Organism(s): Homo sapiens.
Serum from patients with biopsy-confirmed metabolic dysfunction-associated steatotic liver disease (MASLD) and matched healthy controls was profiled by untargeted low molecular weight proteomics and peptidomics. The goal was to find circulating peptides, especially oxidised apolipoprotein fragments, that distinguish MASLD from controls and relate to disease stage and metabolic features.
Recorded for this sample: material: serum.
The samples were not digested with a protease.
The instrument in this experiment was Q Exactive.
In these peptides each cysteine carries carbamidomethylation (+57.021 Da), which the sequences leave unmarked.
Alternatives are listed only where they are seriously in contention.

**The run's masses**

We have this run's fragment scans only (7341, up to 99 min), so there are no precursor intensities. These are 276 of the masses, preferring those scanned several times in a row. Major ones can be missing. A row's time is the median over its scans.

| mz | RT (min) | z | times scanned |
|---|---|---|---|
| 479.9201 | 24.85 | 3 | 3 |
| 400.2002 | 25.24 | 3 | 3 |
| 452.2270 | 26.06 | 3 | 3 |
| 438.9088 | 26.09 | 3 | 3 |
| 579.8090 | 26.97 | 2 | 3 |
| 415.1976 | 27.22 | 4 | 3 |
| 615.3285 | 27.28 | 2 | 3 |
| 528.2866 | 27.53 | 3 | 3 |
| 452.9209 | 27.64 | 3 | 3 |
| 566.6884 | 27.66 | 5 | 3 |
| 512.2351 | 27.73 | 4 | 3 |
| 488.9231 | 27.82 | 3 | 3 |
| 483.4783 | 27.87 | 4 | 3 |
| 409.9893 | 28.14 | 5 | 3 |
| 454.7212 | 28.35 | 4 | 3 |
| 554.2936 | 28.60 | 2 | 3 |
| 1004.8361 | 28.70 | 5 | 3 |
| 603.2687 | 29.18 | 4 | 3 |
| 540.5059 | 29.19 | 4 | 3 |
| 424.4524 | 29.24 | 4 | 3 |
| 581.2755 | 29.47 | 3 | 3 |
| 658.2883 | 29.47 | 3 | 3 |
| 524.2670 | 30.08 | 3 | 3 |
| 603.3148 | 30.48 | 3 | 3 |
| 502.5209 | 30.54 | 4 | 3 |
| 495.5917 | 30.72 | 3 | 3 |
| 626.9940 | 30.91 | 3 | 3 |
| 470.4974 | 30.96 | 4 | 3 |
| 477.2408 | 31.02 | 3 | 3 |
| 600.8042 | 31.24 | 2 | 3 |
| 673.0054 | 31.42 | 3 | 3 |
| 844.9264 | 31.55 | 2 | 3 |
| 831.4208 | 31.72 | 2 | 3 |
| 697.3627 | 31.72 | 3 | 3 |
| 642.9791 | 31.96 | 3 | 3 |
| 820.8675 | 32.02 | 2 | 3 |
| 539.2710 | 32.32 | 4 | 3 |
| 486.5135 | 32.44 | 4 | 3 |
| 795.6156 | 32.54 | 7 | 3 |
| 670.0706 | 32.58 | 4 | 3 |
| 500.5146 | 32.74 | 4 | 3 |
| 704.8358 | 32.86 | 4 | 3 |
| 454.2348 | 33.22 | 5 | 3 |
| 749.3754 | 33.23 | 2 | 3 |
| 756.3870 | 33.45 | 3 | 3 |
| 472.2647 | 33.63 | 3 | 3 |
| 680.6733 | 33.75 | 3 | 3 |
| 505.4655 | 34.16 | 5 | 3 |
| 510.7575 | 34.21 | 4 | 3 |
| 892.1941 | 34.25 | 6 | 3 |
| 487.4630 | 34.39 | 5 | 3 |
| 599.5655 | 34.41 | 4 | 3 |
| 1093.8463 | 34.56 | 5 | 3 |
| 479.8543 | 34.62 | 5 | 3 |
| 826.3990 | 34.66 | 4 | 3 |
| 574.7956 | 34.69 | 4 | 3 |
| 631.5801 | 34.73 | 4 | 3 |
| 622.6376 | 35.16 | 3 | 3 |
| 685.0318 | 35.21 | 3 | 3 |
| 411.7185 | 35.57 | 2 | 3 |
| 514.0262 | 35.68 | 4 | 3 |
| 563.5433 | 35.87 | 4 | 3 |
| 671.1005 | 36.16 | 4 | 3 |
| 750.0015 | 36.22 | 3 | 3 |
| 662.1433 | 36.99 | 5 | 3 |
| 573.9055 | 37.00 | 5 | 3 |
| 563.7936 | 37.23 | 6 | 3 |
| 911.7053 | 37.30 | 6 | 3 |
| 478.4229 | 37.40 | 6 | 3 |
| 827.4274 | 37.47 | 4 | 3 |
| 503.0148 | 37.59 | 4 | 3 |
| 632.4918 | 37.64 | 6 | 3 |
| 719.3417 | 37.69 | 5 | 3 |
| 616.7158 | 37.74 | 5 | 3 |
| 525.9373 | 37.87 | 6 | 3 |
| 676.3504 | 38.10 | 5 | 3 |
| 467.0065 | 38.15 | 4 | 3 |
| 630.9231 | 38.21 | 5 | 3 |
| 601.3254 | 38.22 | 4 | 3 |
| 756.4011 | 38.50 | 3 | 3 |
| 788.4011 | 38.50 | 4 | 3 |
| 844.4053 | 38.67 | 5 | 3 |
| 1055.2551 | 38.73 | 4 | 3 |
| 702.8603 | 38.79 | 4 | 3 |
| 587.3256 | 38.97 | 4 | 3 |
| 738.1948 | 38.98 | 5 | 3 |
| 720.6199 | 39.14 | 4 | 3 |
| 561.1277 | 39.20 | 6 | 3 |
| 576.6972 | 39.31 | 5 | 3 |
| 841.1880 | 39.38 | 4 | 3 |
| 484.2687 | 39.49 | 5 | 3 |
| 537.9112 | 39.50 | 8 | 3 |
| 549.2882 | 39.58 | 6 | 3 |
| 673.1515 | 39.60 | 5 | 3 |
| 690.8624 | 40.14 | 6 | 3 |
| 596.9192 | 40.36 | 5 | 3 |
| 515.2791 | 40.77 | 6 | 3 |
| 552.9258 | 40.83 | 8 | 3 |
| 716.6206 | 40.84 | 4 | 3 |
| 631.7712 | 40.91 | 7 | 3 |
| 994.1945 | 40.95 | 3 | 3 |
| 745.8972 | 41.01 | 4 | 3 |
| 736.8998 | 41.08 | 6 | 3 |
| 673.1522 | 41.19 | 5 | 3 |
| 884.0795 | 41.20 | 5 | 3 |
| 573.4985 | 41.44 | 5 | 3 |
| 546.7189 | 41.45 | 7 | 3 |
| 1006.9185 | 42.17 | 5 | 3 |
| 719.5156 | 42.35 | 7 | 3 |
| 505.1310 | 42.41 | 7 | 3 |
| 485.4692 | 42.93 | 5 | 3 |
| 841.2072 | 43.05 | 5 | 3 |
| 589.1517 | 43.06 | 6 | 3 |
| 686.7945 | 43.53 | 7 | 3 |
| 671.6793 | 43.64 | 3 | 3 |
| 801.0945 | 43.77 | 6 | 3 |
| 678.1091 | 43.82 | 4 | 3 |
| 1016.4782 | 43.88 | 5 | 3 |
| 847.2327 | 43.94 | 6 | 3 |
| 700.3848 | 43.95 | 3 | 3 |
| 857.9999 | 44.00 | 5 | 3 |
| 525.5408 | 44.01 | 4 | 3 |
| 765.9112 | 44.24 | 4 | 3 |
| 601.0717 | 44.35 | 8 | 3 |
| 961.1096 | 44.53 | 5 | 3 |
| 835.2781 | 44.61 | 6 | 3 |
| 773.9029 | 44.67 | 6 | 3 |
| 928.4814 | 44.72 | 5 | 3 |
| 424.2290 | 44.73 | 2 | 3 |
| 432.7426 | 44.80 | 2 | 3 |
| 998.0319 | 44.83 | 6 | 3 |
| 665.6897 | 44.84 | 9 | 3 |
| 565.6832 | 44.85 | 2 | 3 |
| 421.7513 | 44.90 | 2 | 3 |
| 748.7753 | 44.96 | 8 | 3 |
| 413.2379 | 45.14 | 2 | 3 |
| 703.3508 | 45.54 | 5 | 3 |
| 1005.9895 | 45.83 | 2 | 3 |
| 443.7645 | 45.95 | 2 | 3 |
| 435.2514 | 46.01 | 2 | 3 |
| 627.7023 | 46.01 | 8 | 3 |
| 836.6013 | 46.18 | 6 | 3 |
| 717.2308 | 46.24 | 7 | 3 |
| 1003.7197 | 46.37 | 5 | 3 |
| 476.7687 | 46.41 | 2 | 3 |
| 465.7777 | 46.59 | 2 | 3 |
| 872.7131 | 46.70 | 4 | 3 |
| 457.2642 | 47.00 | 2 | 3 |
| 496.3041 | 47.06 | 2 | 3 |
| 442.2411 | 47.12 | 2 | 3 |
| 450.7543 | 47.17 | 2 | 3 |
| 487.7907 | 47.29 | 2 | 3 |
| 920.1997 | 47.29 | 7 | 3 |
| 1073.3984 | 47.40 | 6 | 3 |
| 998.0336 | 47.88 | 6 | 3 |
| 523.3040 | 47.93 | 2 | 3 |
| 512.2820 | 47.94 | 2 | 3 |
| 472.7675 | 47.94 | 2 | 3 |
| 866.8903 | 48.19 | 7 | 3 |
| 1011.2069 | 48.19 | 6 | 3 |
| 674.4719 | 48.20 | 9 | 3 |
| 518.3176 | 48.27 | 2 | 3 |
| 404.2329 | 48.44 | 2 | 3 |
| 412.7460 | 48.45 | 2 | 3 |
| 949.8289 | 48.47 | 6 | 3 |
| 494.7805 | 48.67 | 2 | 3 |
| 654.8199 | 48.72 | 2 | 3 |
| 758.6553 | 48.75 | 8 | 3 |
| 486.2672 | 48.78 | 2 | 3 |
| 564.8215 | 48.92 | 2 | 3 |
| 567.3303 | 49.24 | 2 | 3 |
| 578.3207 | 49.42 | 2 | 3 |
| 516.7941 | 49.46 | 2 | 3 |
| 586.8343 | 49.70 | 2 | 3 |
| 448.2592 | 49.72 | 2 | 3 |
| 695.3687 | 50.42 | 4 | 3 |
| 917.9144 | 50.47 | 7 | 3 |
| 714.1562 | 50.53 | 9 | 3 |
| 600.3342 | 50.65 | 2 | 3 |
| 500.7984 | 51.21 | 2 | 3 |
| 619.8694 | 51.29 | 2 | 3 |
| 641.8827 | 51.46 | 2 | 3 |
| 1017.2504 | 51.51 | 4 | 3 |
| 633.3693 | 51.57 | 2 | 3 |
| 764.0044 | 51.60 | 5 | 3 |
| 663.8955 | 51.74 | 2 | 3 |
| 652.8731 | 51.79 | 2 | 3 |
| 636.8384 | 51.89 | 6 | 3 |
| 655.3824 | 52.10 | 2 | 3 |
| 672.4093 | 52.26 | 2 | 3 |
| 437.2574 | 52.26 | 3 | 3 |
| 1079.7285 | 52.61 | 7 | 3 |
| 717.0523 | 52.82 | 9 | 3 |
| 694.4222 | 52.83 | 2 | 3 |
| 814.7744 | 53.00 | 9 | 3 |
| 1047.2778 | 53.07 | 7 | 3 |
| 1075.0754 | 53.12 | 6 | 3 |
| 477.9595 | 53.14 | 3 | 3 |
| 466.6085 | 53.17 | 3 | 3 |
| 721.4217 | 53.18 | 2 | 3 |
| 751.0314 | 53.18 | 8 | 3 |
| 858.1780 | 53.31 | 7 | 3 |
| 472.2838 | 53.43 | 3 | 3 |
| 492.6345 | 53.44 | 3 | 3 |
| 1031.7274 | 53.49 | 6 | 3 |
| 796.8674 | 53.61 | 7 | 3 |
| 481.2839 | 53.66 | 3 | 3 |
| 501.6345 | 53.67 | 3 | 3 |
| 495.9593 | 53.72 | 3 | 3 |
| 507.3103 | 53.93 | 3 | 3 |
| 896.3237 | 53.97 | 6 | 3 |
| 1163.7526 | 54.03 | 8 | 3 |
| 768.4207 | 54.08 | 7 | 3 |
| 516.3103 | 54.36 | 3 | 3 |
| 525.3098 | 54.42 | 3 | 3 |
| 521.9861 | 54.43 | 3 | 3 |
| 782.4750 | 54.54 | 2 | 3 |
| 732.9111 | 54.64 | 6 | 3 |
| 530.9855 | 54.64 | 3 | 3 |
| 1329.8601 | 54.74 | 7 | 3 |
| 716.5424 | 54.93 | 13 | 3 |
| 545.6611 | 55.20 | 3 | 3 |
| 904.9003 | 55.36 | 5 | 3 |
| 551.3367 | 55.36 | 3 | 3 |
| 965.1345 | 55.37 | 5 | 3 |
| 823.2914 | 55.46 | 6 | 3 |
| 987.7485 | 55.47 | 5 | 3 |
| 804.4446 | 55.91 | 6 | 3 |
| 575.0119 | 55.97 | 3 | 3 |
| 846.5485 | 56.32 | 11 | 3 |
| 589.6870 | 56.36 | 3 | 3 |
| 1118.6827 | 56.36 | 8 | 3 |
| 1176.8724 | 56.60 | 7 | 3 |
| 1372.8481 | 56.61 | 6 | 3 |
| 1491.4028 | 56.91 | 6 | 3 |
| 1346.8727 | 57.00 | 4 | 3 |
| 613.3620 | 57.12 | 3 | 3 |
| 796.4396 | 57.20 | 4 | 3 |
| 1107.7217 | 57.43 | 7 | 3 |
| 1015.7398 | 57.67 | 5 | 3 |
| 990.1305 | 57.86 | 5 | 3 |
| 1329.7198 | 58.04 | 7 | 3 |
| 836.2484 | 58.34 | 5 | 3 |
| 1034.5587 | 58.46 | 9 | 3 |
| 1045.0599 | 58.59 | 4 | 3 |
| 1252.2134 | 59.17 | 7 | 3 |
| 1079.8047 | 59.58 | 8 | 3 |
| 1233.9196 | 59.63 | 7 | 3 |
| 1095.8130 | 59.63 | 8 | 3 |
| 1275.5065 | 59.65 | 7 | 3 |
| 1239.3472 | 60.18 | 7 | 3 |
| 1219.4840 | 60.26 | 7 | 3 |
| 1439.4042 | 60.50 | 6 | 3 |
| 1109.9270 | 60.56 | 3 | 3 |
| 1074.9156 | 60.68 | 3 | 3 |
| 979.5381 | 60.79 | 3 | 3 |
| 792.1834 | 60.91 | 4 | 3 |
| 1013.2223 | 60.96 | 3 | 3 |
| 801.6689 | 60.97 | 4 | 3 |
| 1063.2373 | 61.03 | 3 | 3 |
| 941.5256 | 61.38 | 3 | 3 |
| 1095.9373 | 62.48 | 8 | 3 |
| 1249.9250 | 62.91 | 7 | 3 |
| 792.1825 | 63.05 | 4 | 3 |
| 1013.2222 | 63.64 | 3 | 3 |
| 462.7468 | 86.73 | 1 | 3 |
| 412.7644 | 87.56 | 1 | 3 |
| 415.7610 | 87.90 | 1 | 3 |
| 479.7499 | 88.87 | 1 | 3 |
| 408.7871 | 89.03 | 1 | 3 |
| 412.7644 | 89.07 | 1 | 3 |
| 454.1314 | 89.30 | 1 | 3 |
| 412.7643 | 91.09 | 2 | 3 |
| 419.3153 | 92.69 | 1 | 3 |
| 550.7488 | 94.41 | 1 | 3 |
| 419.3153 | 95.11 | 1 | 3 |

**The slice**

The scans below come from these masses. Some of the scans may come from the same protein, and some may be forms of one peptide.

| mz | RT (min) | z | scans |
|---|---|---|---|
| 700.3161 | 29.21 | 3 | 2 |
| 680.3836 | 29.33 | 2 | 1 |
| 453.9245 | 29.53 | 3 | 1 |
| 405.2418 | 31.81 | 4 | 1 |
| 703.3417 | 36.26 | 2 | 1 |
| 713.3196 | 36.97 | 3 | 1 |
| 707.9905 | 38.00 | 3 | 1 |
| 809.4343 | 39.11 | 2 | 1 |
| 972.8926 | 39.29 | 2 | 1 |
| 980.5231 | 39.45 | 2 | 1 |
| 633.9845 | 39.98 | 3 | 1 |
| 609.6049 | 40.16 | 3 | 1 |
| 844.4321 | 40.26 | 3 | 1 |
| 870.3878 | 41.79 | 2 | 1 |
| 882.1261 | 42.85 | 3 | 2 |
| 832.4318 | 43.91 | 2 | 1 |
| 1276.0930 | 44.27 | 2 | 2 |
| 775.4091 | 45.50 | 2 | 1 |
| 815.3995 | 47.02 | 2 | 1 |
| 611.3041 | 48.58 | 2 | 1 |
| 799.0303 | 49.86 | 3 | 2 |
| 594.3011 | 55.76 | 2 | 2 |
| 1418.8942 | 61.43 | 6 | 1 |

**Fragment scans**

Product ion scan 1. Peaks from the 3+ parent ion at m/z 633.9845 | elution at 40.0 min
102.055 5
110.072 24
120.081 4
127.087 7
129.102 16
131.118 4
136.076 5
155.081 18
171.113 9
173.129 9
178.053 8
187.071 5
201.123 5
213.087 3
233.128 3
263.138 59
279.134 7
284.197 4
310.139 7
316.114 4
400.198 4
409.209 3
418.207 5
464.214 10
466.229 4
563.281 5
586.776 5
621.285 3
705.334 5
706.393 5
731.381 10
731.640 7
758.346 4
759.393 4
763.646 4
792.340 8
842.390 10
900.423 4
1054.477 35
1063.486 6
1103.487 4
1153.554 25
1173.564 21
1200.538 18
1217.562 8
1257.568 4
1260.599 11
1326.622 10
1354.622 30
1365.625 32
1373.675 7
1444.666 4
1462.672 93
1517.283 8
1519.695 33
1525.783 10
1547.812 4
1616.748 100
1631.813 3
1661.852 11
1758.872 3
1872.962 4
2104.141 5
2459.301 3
Fragment matches: {"y15": 1616.748, "y13": 1462.672, "y2": 263.138, "y9": 1054.477, "y14": 1519.695, "y12": 1365.625, "imm(H)": 110.072, "internal PG": 155.081, "internal PGPPD": 464.214, "y7": 842.390, "b2": 171.113, "internal PG-CO": 127.087, "internal PPD": 310.139, "internal PGPPDV": 563.281, "imm(Y)": 136.076, "y6": 705.334, "y13-H2O": 1444.666, "b3": 284.197, "imm(F)": 120.081, "y3": 400.198, "internal PD": 213.087, "internal PPDV": 409.209, "internal PPDVPD": 621.285}
Peptide call: LGLPGPPDVPDHAAYHPF
Posterior probability: 99%
Close rivals: none in contention
Source protein: Inter-alpha-trypsin inhibitor heavy chain H4 (ITIH4, Q14624)

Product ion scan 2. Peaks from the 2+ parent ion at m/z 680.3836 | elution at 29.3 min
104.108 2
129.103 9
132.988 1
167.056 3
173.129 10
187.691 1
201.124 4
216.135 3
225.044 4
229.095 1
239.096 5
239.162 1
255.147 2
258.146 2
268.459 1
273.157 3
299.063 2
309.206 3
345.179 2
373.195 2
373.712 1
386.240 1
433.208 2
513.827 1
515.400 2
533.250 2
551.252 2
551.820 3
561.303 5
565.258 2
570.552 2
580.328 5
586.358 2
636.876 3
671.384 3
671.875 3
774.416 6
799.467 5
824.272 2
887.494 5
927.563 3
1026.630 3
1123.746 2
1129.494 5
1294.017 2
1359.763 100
Fragment matches: {"p": 1359.763, "a2": 173.129, "y8": 774.416, "b8": 799.467, "y9": 887.494, "y6": 561.303, "y12^2": 580.328, "b2": 201.124, "p-NH3^2": 671.875, "b9": 927.563, "y13^2": 636.876, "b10": 1026.630, "y11^2": 551.820, "internal GSK": 273.157, "p-H2O^2": 671.384, "b3": 258.146, "b6": 586.358, "internal GSK-H2O": 255.147, "b4": 345.179, "y5": 433.208, "internal LGSK": 386.240, "b10^2": 513.827, "internal GGN": 229.095}
Peptide call: SLGSKINVKVGGNS
Posterior probability: 99%
Close rivals: none in contention
Source protein: Complement C4-A (C4A, P0C0L4) (or a close relative)

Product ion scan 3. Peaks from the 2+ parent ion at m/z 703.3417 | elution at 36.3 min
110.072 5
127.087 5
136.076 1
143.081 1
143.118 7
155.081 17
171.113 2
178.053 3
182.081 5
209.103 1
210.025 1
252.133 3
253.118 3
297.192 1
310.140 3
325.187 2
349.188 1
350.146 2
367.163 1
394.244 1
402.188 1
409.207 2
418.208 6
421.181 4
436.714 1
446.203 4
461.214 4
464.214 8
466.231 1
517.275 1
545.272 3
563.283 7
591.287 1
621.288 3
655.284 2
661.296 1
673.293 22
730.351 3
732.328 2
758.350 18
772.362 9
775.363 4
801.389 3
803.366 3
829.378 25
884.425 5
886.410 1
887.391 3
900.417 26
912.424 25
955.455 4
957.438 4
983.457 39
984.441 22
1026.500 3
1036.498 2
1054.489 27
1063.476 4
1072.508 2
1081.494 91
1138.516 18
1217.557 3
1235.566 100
Fragment matches: {"y12": 1235.566, "y10": 1081.494, "y6": 673.293, "y9": 984.441, "y11": 1138.516, "internal PG": 155.081, "y7": 772.362, "internal PGPPD": 464.214, "internal PGPPDV": 563.283, "a2": 143.118, "imm(H)": 110.072, "internal PG-CO": 127.087, "y1": 182.081, "y10-H2O": 1063.476, "y4": 461.214, "internal PDHA": 421.181, "internal PGP": 252.133, "y12-H2O": 1217.557, "y8": 887.391, "y2": 253.118, "internal PPD": 310.140, "internal PPDVPD": 621.288, "y6-H2O": 655.284, "b2": 171.113, "internal PPDV": 409.207, "b4": 325.187, "internal PDH": 350.146, "a4": 297.192, "internal GPPD": 367.163, "internal HA": 209.103, "imm(Y)": 136.076, "internal AA": 143.081, "internal PDVPDH": 661.296, "internal PGPP": 349.188}
Peptide call: GLPGPPDVPDHAAY
Posterior probability: 99%
Close rivals: none in contention
Source protein: Inter-alpha-trypsin inhibitor heavy chain H4 (ITIH4, Q14624)

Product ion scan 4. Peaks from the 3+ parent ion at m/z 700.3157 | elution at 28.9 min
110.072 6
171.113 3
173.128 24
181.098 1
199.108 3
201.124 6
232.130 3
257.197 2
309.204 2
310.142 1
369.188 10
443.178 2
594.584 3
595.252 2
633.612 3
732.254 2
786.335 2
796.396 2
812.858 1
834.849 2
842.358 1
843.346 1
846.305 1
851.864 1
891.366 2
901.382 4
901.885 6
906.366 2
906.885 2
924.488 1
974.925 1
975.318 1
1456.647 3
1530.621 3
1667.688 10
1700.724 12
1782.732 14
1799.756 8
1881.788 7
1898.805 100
Fragment matches: {"y16": 1898.805, "a2": 173.128, "y14": 1700.724, "y3": 369.188, "y16-NH3": 1881.788, "imm(H)": 110.072, "b2": 201.124, "y15^2 isotope": 901.885, "y15^2": 901.382, "internal PT": 199.108, "y12": 1456.647, "y16^3": 633.612, "internal AV": 171.113, "y2": 232.130, "y13^2": 786.335, "internal PTED": 443.178, "y7": 796.396, "internal PTEDCE": 732.254, "y8": 924.488, "internal PT-H2O": 181.098, "y14-NH3^2": 842.358}
Peptide call: SLPTEDCENEKEQAVHNV
Posterior probability: 99%
Close rivals: none in contention
Source protein: Apolipoprotein F (APOF, Q13790)

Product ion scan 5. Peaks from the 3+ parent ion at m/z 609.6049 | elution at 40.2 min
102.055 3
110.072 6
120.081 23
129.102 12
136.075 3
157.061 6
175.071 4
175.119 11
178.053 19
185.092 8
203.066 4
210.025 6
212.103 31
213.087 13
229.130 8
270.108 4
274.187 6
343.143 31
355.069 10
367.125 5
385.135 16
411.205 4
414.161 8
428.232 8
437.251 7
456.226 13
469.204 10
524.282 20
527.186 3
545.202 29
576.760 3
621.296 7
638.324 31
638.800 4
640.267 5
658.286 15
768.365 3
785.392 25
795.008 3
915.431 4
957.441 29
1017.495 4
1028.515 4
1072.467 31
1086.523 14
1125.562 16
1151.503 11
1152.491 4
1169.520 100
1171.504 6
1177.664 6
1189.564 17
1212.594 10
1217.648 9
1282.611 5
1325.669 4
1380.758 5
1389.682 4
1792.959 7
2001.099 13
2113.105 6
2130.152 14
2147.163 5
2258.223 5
Fragment matches: {"y10": 1169.520, "internal PN": 212.103, "y5": 638.324, "internal PNM": 343.143, "y9": 1072.467, "y8": 957.441, "b5": 545.202, "y6": 785.392, "imm(F)": 120.081, "y4": 524.282, "internal PDGD": 385.135, "b6": 658.286, "internal DP": 213.087, "internal PNMI": 456.226, "y10-H2O": 1151.503, "y1": 175.119, "internal DP-CO": 185.092, "b4": 414.161, "y5-NH3": 621.296, "y3": 437.251, "y2": 274.187, "y11": 1282.611, "y10-NH3": 1152.491, "b2": 203.066, "a2": 175.071, "internal PDG": 270.108, "y6-NH3": 768.365, "b5-H2O": 527.186, "imm(Y)": 136.075}
Peptide call: SDPNMIPDGDFNSYVR
Posterior probability: 99%
Close rivals: none in contention
Source protein: Complement C4-A (C4A, P0C0L4) (or a close relative)

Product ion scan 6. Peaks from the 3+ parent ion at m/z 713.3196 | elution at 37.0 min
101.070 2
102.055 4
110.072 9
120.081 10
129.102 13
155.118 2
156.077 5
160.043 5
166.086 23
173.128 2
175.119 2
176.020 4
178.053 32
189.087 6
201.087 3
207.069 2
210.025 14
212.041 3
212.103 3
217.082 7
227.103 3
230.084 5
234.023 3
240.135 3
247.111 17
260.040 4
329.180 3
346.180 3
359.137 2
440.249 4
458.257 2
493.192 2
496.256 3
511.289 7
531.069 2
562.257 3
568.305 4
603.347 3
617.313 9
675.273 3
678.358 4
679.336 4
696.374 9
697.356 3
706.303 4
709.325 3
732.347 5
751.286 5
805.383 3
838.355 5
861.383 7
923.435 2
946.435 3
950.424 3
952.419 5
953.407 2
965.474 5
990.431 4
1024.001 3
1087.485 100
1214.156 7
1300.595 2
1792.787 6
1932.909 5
Fragment matches: {"y9": 1087.485, "b2": 247.111, "imm(F)": 120.081, "y5": 617.313, "imm(H)": 110.072, "y7": 861.383, "internal TD": 217.082, "y15": 1792.787, "internal TD-CO": 189.087, "b8": 952.419, "y6": 732.347, "b7": 838.355, "y1": 156.077, "imm(E)": 102.055, "y8": 990.431, "y16^2": 946.435, "b3": 346.180, "internal PE": 227.103, "b6": 709.325, "b5": 562.257, "internal TDFE": 493.192, "y11": 1300.595}
Peptide call: VM[Oxidation]VTDFENVPEEDGTRFH
Posterior probability: 99%
Close rivals: none in contention
Source protein: Proprotein convertase subtilisin/kexin type 9 (PCSK9, Q8NBP7)

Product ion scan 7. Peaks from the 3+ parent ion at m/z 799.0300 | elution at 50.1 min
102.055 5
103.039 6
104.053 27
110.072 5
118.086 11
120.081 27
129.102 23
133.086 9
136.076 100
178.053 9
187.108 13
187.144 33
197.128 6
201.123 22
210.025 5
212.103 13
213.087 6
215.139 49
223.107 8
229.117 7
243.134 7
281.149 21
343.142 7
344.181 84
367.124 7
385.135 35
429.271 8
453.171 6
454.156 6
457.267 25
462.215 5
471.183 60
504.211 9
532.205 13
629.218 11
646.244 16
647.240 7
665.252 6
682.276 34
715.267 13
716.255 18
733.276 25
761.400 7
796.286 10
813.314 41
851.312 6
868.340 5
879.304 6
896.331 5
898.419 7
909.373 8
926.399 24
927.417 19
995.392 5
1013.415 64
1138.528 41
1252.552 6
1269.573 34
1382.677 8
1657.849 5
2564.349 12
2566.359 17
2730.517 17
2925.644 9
Fragment matches: {"imm(Y)": 136.076, "b3": 344.181, "y9": 1013.415, "internal PGNSD": 471.183, "b2": 215.139, "b11": 1138.528, "internal PDGD": 385.135, "b12": 1269.573, "a2": 187.144, "imm(F)": 120.081, "imm(M)": 104.053, "b4": 457.267, "y2": 281.149, "internal PDGDFN": 646.244, "internal PDGDF": 532.205, "internal PN": 212.103, "y1": 118.086, "a4": 429.271, "b13": 1382.677, "internal PNM": 343.142, "internal LE": 243.134, "b2-H2O": 197.128, "b12-NH3": 1252.552, "internal DP": 213.087, "imm(E)": 102.055, "y9-H2O": 995.392}
Peptide call: TLEIPGNSDPNMIPDGDFNSYV
Posterior probability: 90%
Close rivals: none in contention
Source protein: Complement C4-A (C4A, P0C0L4) (or a close relative)

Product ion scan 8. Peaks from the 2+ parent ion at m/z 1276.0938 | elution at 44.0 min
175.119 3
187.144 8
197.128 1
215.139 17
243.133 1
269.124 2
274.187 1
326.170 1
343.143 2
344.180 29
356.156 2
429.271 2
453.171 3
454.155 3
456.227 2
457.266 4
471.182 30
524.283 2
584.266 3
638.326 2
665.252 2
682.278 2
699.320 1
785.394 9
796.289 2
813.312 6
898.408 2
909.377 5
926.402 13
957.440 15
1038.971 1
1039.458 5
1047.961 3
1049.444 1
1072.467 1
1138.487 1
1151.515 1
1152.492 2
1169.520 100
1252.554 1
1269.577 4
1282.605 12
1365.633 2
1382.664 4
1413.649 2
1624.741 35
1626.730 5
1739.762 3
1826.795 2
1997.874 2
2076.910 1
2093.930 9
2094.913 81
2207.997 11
Compared with scan 7, the neutral mass is about 156.10 Da heavier. The peaks in common include scan 7's b2, b3, b4, b12 and b13. Moved by the same mass: that scan's y1 to 274.187 (y2 here), y9 to 1169.520 (y10 here).
Fragment matches: {"y10": 1169.520, "y19": 2094.913, "y14": 1624.741, "internal PGNSD": 471.182, "b3": 344.180, "b2": 215.139, "y8": 957.440, "y11": 1282.605, "y20": 2207.997, "y6": 785.394, "a2": 187.144, "y19-NH3^2": 1039.458, "b12": 1269.577, "b13": 1382.664, "b4": 457.266, "y1": 175.119, "y15": 1739.762, "y19^2": 1047.961, "internal PGN": 269.124, "y12": 1413.649, "internal PGNS": 356.156, "y10-NH3": 1152.492, "a4": 429.271, "y4": 524.283, "y18": 1997.874, "internal PNM": 343.143, "y16": 1826.795, "internal PNMI": 456.227, "b13-NH3": 1365.633, "y5": 638.326, "y9": 1072.467, "b3-H2O": 326.170, "b2-H2O": 197.128, "internal LE": 243.133, "y2": 274.187, "y19-H2O": 2076.910, "y10-H2O": 1151.515, "b12-NH3": 1252.554}
Peptide call: TLEIPGNSDPNMIPDGDFNSYVR
Posterior probability: 99%
Close rivals: none in contention
Source protein: Complement C4-A (C4A, P0C0L4) (or a close relative)

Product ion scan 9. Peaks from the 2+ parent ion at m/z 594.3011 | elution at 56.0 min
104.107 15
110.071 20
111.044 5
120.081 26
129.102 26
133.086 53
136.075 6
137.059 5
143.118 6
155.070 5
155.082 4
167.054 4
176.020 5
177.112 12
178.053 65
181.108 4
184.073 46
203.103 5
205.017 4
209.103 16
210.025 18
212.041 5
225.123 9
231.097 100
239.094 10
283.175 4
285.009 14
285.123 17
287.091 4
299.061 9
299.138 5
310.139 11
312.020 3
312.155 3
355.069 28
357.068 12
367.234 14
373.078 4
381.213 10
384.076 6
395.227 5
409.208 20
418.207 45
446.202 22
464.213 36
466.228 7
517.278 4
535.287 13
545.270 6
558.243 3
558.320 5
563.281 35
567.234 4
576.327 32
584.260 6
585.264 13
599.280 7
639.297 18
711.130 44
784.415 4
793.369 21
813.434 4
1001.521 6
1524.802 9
Fragment matches: {"y2": 231.097, "y8": 793.369, "y6": 639.297, "a4": 367.234, "b2": 225.123, "b4": 395.227, "y3-H2O": 312.155}
Peptide call: [Gln->pyro-Glu]-QLGLPGPPDVPD
Posterior probability: 90%
Close rivals: none in contention
Source protein: Inter-alpha-trypsin inhibitor heavy chain H4 (ITIH4, Q14624)

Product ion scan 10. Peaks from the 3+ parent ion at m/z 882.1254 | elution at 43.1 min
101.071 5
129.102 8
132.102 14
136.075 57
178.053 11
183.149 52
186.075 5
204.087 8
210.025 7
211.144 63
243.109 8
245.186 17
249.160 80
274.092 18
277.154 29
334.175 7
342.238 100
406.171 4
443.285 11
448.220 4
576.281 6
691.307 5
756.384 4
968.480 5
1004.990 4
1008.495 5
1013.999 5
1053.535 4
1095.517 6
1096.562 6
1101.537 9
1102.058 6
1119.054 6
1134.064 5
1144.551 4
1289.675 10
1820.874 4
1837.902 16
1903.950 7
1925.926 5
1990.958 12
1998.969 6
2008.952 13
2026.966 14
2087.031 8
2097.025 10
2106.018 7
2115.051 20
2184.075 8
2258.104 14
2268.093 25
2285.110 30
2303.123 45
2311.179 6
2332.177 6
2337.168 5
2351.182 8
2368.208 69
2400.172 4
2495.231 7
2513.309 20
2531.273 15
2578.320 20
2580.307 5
Fragment matches: {"y3": 342.238, "a2": 249.160, "y21": 2368.208, "internal PL": 211.144, "imm(Y)": 136.075, "internal PL-CO": 183.149, "b20": 2303.123, "b20-H2O": 2285.110, "b2": 277.154, "b18": 2115.051, "y2": 245.186, "y22": 2531.273, "y1": 132.102, "y4": 443.285, "b18-H2O": 2097.025, "b19^2": 1101.537, "b19-H2O": 2184.075, "internal NQ": 243.109, "y21-NH3": 2351.182, "b22-H2O": 2495.231, "b3": 334.175, "b17-NH3": 1998.969, "b5": 576.281, "y20": 2311.179, "b6": 691.307, "b17^2": 1008.495, "imm(Q)": 101.071, "b4": 448.220, "b21": 2400.172, "internal YNQ": 406.171}
Peptide call: IYGNQDTSSQLKKFYNQVSTPLL
Posterior probability: 99%
Close rivals: none in contention
Source protein: Inter-alpha-trypsin inhibitor heavy chain H2 (ITIH2, P19823)

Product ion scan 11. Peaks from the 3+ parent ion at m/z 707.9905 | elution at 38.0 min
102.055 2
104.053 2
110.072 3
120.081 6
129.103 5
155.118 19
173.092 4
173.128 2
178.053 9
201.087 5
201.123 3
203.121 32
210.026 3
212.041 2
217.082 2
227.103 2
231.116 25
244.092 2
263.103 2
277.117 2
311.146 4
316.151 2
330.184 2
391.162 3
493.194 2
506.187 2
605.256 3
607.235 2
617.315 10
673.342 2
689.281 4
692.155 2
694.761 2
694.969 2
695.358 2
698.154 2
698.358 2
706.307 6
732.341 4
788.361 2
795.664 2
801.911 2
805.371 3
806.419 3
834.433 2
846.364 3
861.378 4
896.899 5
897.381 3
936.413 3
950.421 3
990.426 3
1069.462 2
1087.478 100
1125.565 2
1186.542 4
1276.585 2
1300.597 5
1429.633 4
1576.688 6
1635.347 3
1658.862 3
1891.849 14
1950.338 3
Compared with scan 6, this peptide measures about 15.99 Da lighter. Recurring here: scan 6's y5, y6, y7, y8, y9 and y11. Shifted by that mass: that scan's b2 to 231.116, b3 to 330.184, b8 to 936.413.
Fragment matches: {"y9": 1087.478, "a2": 203.121, "b2": 231.116, "y16": 1891.849, "y5": 617.315, "y13": 1576.688, "imm(F)": 120.081, "y15^2": 896.899, "y11": 1300.597, "y6": 732.341, "y7": 861.378, "y12": 1429.633, "y10": 1186.542, "y8": 990.426, "b8": 936.413, "internal FEN": 391.162, "y14^2": 846.364, "internal VT": 201.123, "imm(H)": 110.072, "internal EN": 244.092, "internal DFEN": 506.187, "imm(E)": 102.055, "internal VT-CO": 173.128, "internal DF": 263.103, "internal FE": 277.117, "b3": 330.184, "y9-H2O": 1069.462, "internal VTD": 316.151, "internal PE": 227.103, "internal TDFE": 493.194, "imm(M)": 104.053, "internal TD": 217.082}
Peptide call: VMVTDFENVPEEDGTRFH
Posterior probability: 99%
Close rivals: none in contention
Source protein: Proprotein convertase subtilisin/kexin type 9 (PCSK9, Q8NBP7)

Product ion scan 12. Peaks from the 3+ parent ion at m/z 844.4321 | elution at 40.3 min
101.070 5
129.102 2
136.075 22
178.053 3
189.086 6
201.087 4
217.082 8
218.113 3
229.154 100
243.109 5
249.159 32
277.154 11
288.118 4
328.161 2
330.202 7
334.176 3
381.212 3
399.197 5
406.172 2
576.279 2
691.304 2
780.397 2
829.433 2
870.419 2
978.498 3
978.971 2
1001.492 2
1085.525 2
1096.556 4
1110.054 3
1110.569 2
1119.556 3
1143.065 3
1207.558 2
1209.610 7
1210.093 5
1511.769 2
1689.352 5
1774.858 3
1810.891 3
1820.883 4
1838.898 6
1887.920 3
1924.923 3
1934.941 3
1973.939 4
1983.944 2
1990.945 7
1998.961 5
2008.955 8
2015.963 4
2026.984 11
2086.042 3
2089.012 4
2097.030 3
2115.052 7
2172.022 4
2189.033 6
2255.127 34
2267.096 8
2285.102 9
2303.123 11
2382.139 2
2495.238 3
Against scan 10, this peptide measures about 113.08 Da lighter. Shared peaks include scan 10's b2, b3, b5, b6, b18 and b20. Moved by the same mass: scan 10's y3 to 229.154 (y2 here), y4 to 330.202 (y3 here), y21 to 2255.127 (y20 here).
Fragment matches: {"y2": 229.154, "y20": 2255.127, "a2": 249.159, "imm(Y)": 136.075, "b20": 2303.123, "b2": 277.154, "b20-H2O": 2285.102, "internal DT": 217.082, "y3": 330.202, "b18": 2115.052, "internal TS": 189.086, "b17-NH3": 1998.961, "imm(Q)": 101.070, "internal NQ": 243.109, "b17": 2015.963, "b16": 1887.920, "b3": 334.176, "b18-H2O": 2097.030, "y20-NH3^2": 1119.556, "y17^2": 978.498, "b20-H2O^2": 1143.065, "b5": 576.279, "internal YNQ": 406.172, "b6": 691.304, "b11": 1207.558}
Peptide call: IYGNQDTSSQLKKFYNQVSTPL
Posterior probability: 99%
Close rivals: none in contention
Source protein: Inter-alpha-trypsin inhibitor heavy chain H2 (ITIH2, P19823)

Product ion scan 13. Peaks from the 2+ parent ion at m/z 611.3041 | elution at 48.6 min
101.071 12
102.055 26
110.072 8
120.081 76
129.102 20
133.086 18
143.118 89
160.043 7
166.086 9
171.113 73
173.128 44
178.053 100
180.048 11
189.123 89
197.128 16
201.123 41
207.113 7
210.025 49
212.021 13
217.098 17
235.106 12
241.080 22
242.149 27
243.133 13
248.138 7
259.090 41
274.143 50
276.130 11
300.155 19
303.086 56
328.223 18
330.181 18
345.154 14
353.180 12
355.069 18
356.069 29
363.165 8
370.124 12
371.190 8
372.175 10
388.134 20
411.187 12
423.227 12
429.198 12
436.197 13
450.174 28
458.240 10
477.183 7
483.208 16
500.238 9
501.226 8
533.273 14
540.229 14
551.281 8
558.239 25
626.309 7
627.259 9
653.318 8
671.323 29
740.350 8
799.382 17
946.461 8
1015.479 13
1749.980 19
Fragment matches: {"a2": 143.118, "y2": 189.123, "imm(F)": 120.081, "b2": 171.113, "b6": 671.323, "imm(E)": 102.055, "b5": 558.239, "internal EEE": 388.134, "b3": 300.155, "b7": 799.382, "internal QFS-H2O": 345.154, "b5-H2O": 540.229, "y5-H2O": 533.273, "b9-H2O": 1015.479, "y4": 423.227, "imm(Q)": 101.071, "internal ELQ-H2O": 353.180, "b4-H2O": 411.187, "b4": 429.198, "internal EEE-H2O": 370.124, "internal LEE": 372.175, "internal EELQ": 500.238, "internal QFS": 363.165, "y5": 551.281, "internal ELQ": 371.190, "b6-H2O": 653.318}
Peptide call: GLEEELQFSLG
Posterior probability: 99%
Close rivals: none in contention
Source protein: Complement C4-A (C4A, P0C0L4) (or a close relative)

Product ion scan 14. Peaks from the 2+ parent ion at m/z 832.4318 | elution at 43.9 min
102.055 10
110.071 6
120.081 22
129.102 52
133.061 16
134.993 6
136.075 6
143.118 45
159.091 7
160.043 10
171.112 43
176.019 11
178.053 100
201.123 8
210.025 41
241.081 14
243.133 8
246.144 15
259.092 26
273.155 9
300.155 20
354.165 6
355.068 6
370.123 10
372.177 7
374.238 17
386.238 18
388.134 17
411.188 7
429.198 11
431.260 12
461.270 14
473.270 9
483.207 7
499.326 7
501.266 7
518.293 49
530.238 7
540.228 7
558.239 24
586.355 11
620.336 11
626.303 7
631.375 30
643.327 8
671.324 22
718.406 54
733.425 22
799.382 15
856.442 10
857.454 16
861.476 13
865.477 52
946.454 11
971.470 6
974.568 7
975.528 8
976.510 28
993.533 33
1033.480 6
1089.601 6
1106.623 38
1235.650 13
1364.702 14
Relative to scan 13, this peptide measures about 442.26 Da heavier. The peaks in common include scan 13's b2, b3, b4, b5, b6 and b7. Moved by the same mass: scan 13's y2 to 631.375 (y6 here), y4 to 865.477 (y8 here), y5 to 993.533 (y9 here).
Fragment matches: {"y7": 718.406, "y8": 865.477, "y5": 518.293, "a2": 143.118, "b2": 171.112, "y10": 1106.623, "y9": 993.533, "y6": 631.375, "y9-NH3": 976.510, "internal EE": 259.092, "b5": 558.239, "imm(F)": 120.081, "b6": 671.324, "b3": 300.155, "internal LGSK": 386.238, "internal EEE": 388.134, "y3": 374.238, "y1": 133.061, "y2": 246.144, "b7": 799.382, "y12": 1364.702, "y4": 461.270, "internal EE-H2O": 241.081, "y11": 1235.650, "b8": 946.454, "b4": 429.198, "internal EEE-H2O": 370.123, "imm(E)": 102.055, "internal GSK": 273.155, "internal LE": 243.133, "internal SL": 201.123, "y9-H2O": 975.528, "a6": 643.327, "y5-NH3": 501.266, "b5-H2O": 540.228, "b4-H2O": 411.188, "internal LEE": 372.177, "y10-NH3": 1089.601, "b9": 1033.480, "internal LEE-H2O": 354.165}
Peptide call: GLEEELQFSLGSKIN
Posterior probability: 99%
Close rivals: none in contention
Source protein: Complement C4-A (C4A, P0C0L4) (or a close relative)

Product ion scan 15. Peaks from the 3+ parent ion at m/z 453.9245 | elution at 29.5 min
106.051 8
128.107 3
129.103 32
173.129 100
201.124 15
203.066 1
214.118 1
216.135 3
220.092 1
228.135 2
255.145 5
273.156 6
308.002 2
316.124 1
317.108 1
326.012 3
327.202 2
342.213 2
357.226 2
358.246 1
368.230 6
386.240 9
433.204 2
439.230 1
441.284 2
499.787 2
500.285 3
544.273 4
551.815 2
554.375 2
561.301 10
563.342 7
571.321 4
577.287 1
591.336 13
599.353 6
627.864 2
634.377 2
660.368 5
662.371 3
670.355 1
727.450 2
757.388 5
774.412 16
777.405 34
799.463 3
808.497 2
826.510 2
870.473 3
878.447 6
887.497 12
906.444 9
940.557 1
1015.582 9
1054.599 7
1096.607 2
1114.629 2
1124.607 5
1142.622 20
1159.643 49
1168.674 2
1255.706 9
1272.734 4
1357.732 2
Same neutral mass as scan 2, at another charge and at about the same time. Shared peaks include that scan's b2, b8, y5, y6, y8, y9 and y11^2.
Fragment matches: {"a2": 173.129, "y12": 1159.643, "y12-NH3": 1142.622, "y8": 774.412, "b2": 201.124, "y9": 887.497, "y6": 561.301, "y13-NH3": 1255.706, "internal LGSK": 386.240, "y10": 1015.582, "y1": 106.051, "internal GSK": 273.156, "internal GSK-H2O": 255.145, "y7": 660.368, "y8-NH3": 757.388, "y12-H2O^2": 571.321, "y6-NH3": 544.273, "y13": 1272.734, "b8": 799.463, "y9-NH3": 870.473, "internal SK": 216.135, "internal NVKV": 441.284, "y10-NH3^2": 499.787, "b5-H2O^2": 228.135, "internal INV": 327.202, "internal NVK": 342.213, "b13^2": 627.864, "y5": 433.204, "y11^2": 551.815, "internal NV": 214.118, "y4-NH3": 317.108, "y2-NH3": 203.066, "y2": 220.092, "y4-H2O": 316.124}
Peptide call: SLGSKINVKVGGNS
Posterior probability: 99%
Close rivals: none in contention
Source protein: Complement C4-A (C4A, P0C0L4) (or a close relative)

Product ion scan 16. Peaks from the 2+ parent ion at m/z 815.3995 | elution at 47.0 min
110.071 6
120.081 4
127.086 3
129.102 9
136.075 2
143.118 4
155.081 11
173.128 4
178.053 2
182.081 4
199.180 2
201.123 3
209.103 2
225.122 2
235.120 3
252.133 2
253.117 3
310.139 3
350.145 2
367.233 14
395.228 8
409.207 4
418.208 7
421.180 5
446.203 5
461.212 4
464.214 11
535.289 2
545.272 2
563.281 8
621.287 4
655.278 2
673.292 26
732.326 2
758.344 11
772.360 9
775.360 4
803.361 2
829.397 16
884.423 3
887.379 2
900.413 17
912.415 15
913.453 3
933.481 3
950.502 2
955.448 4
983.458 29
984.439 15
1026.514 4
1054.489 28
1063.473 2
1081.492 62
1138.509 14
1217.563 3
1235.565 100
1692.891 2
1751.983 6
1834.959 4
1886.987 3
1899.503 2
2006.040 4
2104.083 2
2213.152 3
Relative to scan 9, this peptide measures about 442.20 Da heavier. Shared peaks include scan 9's b2 and b4. Shifted by that mass: scan 9's y2 to 673.292 (y6 here), y6 to 1081.492 (y10 here), y8 to 1235.565 (y12 here).
Fragment matches: {"y12": 1235.565, "y10": 1081.492, "y6": 673.292, "y9": 984.439, "y11": 1138.509, "a4": 367.233, "internal PG": 155.081, "internal PGPPD": 464.214, "y7": 772.360, "b4": 395.228, "internal PGPPDV": 563.281, "imm(H)": 110.071, "internal PDHA": 421.180, "y4": 461.212, "y1": 182.081, "internal PPDVPD": 621.287, "internal PPDV": 409.207, "internal PG-CO": 127.086, "internal PPD": 310.139, "y12-H2O": 1217.563, "y2": 253.117, "b2": 225.122, "internal PGP": 252.133, "imm(Y)": 136.075, "y6-H2O": 655.278, "internal PDH": 350.145, "y10-H2O": 1063.473, "y8": 887.379, "internal HA": 209.103}
Peptide call: [Gln->pyro-Glu]-QLGLPGPPDVPDHAAY
Posterior probability: 99%
Close rivals: none in contention
Source protein: Inter-alpha-trypsin inhibitor heavy chain H4 (ITIH4, Q14624)

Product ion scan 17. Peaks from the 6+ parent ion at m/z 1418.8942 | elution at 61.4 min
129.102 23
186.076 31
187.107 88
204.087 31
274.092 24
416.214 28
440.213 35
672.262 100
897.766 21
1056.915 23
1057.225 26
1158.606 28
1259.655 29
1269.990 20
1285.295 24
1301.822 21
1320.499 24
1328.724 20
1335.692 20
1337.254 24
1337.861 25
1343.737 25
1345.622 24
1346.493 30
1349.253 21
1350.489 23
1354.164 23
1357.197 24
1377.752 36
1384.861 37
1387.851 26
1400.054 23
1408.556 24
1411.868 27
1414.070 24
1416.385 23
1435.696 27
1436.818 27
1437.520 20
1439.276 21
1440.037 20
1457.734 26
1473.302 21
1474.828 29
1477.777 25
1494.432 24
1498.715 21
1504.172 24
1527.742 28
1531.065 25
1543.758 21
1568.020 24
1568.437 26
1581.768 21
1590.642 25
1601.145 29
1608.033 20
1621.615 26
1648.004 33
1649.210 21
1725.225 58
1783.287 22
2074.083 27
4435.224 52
Fragment matches: none made
Peptide call: none found

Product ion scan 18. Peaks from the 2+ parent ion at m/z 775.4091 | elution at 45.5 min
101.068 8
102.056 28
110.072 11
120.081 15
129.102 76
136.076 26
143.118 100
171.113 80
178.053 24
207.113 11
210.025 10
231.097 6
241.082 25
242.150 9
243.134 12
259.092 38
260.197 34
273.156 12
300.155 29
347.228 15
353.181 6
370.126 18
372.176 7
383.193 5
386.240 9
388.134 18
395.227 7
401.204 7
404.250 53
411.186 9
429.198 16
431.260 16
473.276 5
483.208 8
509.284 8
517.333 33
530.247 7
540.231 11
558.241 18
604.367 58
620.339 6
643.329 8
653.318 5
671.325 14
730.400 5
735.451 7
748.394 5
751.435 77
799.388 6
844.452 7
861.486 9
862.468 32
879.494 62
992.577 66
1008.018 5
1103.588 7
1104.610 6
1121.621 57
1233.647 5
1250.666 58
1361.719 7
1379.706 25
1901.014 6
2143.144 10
Against scan 14, the neutral mass is about 114.05 Da lighter. The peaks in common include scan 14's b2, b3, b4, b5, b6 and b7. Moved by the same mass: scan 14's y3 to 260.197 (y2 here), y4 to 347.228 (y3 here), y5 to 404.250 (y4 here), y6 to 517.333 (y5 here), y7 to 604.367 (y6 here).
Fragment matches: {"a2": 143.118, "b2": 171.113, "y7": 751.435, "y9": 992.577, "y8": 879.494, "y11": 1250.666, "y6": 604.367, "y10": 1121.621, "y4": 404.250, "internal EE": 259.092, "y2": 260.197, "y5": 517.333, "y8-NH3": 862.468, "b3": 300.155, "imm(E)": 102.056, "y12": 1379.706, "internal EE-H2O": 241.082, "internal EEE": 388.134, "b5": 558.241, "internal EEE-H2O": 370.126, "b4": 429.198, "y3": 347.228, "imm(F)": 120.081, "b6": 671.325, "internal LE": 243.134, "internal GSK": 273.156, "b5-H2O": 540.231, "b4-H2O": 411.186, "y4-H2O": 386.240, "y8-H2O": 861.486, "internal LQ": 242.150, "a6": 643.329, "a4": 401.204, "internal LEE": 372.176, "a5": 530.247, "internal EE-CO": 231.097, "b7": 799.388, "b6-H2O": 653.318, "y11-NH3": 1233.647}
Peptide call: GLEEELQFSLGSKI
Posterior probability: 99%
Close rivals: none in contention
Source protein: Complement C4-A (C4A, P0C0L4) (or a close relative)

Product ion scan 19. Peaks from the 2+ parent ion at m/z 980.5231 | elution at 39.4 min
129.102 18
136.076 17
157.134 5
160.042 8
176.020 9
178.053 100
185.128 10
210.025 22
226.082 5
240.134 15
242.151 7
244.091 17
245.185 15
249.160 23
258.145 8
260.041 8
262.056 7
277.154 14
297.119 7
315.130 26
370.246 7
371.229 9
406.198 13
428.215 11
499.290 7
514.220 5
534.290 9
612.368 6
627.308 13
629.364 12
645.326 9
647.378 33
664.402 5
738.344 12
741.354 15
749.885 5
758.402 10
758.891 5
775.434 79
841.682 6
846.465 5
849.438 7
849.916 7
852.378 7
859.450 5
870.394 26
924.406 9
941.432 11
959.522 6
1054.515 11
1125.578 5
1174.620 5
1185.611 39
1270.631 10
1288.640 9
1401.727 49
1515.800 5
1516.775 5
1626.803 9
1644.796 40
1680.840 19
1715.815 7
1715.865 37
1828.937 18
Fragment matches: {"b6": 775.434, "b13": 1401.727, "b15": 1644.796, "y12": 1185.611, "b16": 1715.865, "b5": 647.378, "internal NEA": 315.130, "a2": 249.160, "b17": 1828.937, "internal NE": 244.091, "imm(Y)": 136.076, "internal EK-H2O": 240.134, "y2": 245.185, "b2": 277.154, "b3": 406.198, "b5-H2O": 629.364, "internal INEA": 428.215, "b14^2": 758.402, "b12-H2O": 1270.631, "internal AL": 185.128, "b15-H2O": 1626.803, "internal IEK": 371.229, "b12": 1288.640, "b4": 534.290, "internal EK": 258.145, "b16-NH3^2": 849.916, "internal KIQ": 370.246, "internal IQ": 242.151, "internal NEA-H2O": 297.119, "b16-H2O^2": 849.438, "internal EKIQ": 499.290, "b8": 959.522, "internal NE-H2O": 226.082, "b11": 1174.620, "internal AL-CO": 157.134, "b14-NH3^2": 749.885, "b14": 1515.800}
Peptide call: YIEKIQPSGGTNINEALL
Posterior probability: 99%
Close rivals: none in contention
Source protein: Inter-alpha-trypsin inhibitor heavy chain H2 (ITIH2, P19823)

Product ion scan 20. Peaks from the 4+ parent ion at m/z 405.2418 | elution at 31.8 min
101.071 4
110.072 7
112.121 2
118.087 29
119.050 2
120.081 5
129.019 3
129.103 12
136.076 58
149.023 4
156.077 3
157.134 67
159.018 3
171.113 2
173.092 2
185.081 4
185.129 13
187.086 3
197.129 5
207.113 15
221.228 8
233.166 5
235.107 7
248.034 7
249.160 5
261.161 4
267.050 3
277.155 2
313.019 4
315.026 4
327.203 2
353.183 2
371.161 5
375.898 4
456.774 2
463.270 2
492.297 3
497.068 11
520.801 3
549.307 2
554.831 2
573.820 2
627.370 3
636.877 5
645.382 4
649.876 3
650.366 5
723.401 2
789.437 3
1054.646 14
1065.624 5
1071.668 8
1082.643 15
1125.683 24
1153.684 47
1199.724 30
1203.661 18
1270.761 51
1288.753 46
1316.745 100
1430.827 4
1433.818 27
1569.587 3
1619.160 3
Fragment matches: {"a2": 157.134, "imm(Y)": 136.076, "y13": 1270.761, "y12": 1199.724, "y1": 118.087, "y14": 1433.818, "internal YA-CO": 207.113, "y11-NH3": 1054.646, "b2": 185.129, "y11": 1071.668, "internal YA": 235.107, "internal LY-CO": 249.160, "imm(Q)": 101.071, "y7": 645.382, "y10-NH3^2": 492.297, "y7-H2O": 627.370, "internal GL": 171.113, "internal LY": 277.155, "b14^3": 463.270, "internal TA": 173.092}
Peptide call: ALYAQARAKGKTAGLV
Posterior probability: 90%
Close rivals: none in contention
Source protein: Inter-alpha-trypsin inhibitor heavy chain H2 (ITIH2, P19823)

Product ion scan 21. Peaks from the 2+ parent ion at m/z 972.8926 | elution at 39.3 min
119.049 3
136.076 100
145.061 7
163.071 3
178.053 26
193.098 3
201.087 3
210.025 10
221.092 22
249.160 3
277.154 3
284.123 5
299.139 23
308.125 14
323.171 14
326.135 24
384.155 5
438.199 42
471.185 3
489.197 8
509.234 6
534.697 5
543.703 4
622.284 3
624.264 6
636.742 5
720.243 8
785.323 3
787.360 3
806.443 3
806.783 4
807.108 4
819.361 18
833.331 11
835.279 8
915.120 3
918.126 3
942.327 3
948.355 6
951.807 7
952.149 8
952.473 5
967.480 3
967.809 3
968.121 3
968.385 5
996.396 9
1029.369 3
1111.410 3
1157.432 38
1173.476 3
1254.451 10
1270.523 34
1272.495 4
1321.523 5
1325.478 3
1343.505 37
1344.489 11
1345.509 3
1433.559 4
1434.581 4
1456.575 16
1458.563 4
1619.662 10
Fragment matches: {"imm(Y)": 136.076, "internal PPQD": 438.199, "b13": 1343.505, "y3": 326.135, "b14": 1456.575, "y3-H2O": 308.125, "internal PPQ": 323.171, "b12-H2O": 1254.451, "b15": 1619.662, "y4": 489.197, "y2-H2O": 145.061, "b6": 624.264, "b5": 509.234, "b3": 284.123, "y12": 1321.523, "internal YYG": 384.155, "b9": 968.385, "y4-H2O": 471.185, "internal PPQDPS": 622.284, "y2": 163.071, "b13-H2O": 1325.478}
Peptide call: DAPPQDPSCCSGALYYGS
Posterior probability: 90%
Close rivals: none in contention
Source protein: Inter-alpha-trypsin inhibitor heavy chain H2 (ITIH2, P19823)

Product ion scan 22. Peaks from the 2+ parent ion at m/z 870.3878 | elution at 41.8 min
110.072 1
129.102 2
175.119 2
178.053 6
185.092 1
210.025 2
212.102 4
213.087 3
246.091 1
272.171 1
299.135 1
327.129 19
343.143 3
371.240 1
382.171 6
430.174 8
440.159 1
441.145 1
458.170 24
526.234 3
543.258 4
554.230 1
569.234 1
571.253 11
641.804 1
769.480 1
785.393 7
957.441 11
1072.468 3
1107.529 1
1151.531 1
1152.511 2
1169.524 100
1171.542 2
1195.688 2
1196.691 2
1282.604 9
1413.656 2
Relative to scan 5, this peptide measures about 87.03 Da lighter. Recurring here: that scan's y1, y6, y8, y9, y10 and y11. Moved by the same mass: scan 5's b4 to 327.129 (b3 here), b5 to 458.170 (b4 here), b6 to 571.253 (b5 here).
Fragment matches: {"y10": 1169.524, "b4": 458.170, "b3": 327.129, "b5": 571.253, "y8": 957.441, "y11": 1282.604, "a4": 430.174, "y6": 785.393, "a5": 543.258, "internal PN": 212.102, "y9": 1072.468, "internal PNM": 343.143, "b2": 213.087, "y12": 1413.656, "y1": 175.119, "internal NM": 246.091, "b5-NH3": 554.230, "b4-NH3": 441.145, "b4-H2O": 440.159, "a2": 185.092, "a3": 299.135, "y11^2": 641.804}
Peptide call: DPNMIPDGDFNSYVR
Posterior probability: 99%
Close rivals: none in contention
Source protein: Complement C4-A (C4A, P0C0L4) (or a close relative)

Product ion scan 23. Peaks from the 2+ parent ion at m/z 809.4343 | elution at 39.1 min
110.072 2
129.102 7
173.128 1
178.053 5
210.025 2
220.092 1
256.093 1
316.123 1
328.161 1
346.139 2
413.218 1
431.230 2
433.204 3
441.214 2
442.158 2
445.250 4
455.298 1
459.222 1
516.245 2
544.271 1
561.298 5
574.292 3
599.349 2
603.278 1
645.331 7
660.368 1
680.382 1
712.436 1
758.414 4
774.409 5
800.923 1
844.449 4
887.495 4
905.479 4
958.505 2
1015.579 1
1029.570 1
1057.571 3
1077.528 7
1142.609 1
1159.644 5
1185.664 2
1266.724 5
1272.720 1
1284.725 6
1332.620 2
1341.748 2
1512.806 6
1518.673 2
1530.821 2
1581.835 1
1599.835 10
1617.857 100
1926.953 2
Compared with scan 2, this peptide measures about 258.10 Da heavier. The peaks in common include that scan's y5, y6, y8 and y9. Moved by the same mass: that scan's b2 to 459.222 (b4 here), b3 to 516.245 (b5 here), b4 to 603.278 (b6 here), b6 to 844.449 (b8 here), b8 to 1057.571 (b10 here).
Fragment matches: {"p": 1617.857, "b12": 1284.725, "b15": 1512.806, "y8": 774.409, "y6": 561.298, "y12": 1159.644, "b12-H2O": 1266.724, "y9": 887.495, "b8": 844.449, "y5": 433.204, "b10": 1057.571, "b3": 346.139, "a4": 431.230, "b5": 516.245, "b9": 958.505, "b13": 1341.748, "b4-H2O": 441.214, "b11": 1185.664, "y13": 1272.720, "y2": 220.092, "b4": 459.222, "y7": 660.368, "y14^2": 680.382, "y4-H2O": 316.123, "b6": 603.278, "internal VGGN": 328.161, "internal KINV": 455.298, "a10": 1029.570, "y10": 1015.579, "y6-NH3": 544.271, "y12-NH3": 1142.609, "p-NH3^2": 800.923}
Peptide call: [Gln->pyro-Glu]-QFSLGSKINVKVGGNS
Posterior probability: 99%
Close rivals: none in contention
Source protein: Complement C4-A (C4A, P0C0L4) (or a close relative)

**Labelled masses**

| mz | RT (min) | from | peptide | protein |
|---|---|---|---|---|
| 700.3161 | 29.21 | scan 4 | SLPTEDCENEKEQAVHNV | APOF |
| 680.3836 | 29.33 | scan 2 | SLGSKINVKVGGNS | C4A (or a close relative) |
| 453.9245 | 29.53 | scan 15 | SLGSKINVKVGGNS | C4A (or a close relative) |
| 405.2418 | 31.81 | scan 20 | ALYAQARAKGKTAGLV | ITIH2 |
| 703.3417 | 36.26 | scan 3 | GLPGPPDVPDHAAY | ITIH4 |
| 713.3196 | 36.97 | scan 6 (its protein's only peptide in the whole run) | VM[Oxidation]VTDFENVPEEDGTRFH | PCSK9 (rests on one peptide) |
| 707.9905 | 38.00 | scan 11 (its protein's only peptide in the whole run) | VMVTDFENVPEEDGTRFH | PCSK9 (rests on one peptide) |
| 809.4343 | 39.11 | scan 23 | [Gln->pyro-Glu]-QFSLGSKINVKVGGNS | C4A (or a close relative) |
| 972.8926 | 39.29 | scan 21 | DAPPQDPSCCSGALYYGS | ITIH2 |
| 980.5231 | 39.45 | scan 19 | YIEKIQPSGGTNINEALL | ITIH2 |
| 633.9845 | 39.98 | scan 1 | LGLPGPPDVPDHAAYHPF | ITIH4 |
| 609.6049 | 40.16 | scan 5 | SDPNMIPDGDFNSYVR | C4A (or a close relative) |
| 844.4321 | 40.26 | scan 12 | IYGNQDTSSQLKKFYNQVSTPL | ITIH2 |
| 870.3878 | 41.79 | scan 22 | DPNMIPDGDFNSYVR | C4A (or a close relative) |
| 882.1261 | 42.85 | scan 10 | IYGNQDTSSQLKKFYNQVSTPLL | ITIH2 |
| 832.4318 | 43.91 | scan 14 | GLEEELQFSLGSKIN | C4A (or a close relative) |
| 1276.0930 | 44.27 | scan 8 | TLEIPGNSDPNMIPDGDFNSYVR | C4A (or a close relative) |
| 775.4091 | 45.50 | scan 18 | GLEEELQFSLGSKI | C4A (or a close relative) |
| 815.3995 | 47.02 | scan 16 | [Gln->pyro-Glu]-QLGLPGPPDVPDHAAY | ITIH4 |
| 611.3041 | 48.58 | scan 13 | GLEEELQFSLG | C4A (or a close relative) |
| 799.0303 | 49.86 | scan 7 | TLEIPGNSDPNMIPDGDFNSYV | C4A (or a close relative) |
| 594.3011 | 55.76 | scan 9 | [Gln->pyro-Glu]-QLGLPGPPDVPD | ITIH4 |
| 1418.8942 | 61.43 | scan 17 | unknown | - |

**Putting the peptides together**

- Scans 1, 3, 9 and 16: 4 peptides of Inter-alpha-trypsin inhibitor heavy chain H4 (ITIH4, Q14624). These scans cover residues 669-687 of its 930 residues.
- Scans 2, 5, 7, 8, 13, 14, 15, 18, 22 and 23: 9 peptides of Complement C4-A (C4A, P0C0L4). These scans cover residues 957-979 and 1353-1374 of its 1744 residues. Each could also come from a close relative.
- Scans 10, 12, 19, 20 and 21: 5 peptides of Inter-alpha-trypsin inhibitor heavy chain H2 (ITIH2, P19823). These scans cover residues 140-155, 376-393, 476-498 and 642-659 of its 946 residues.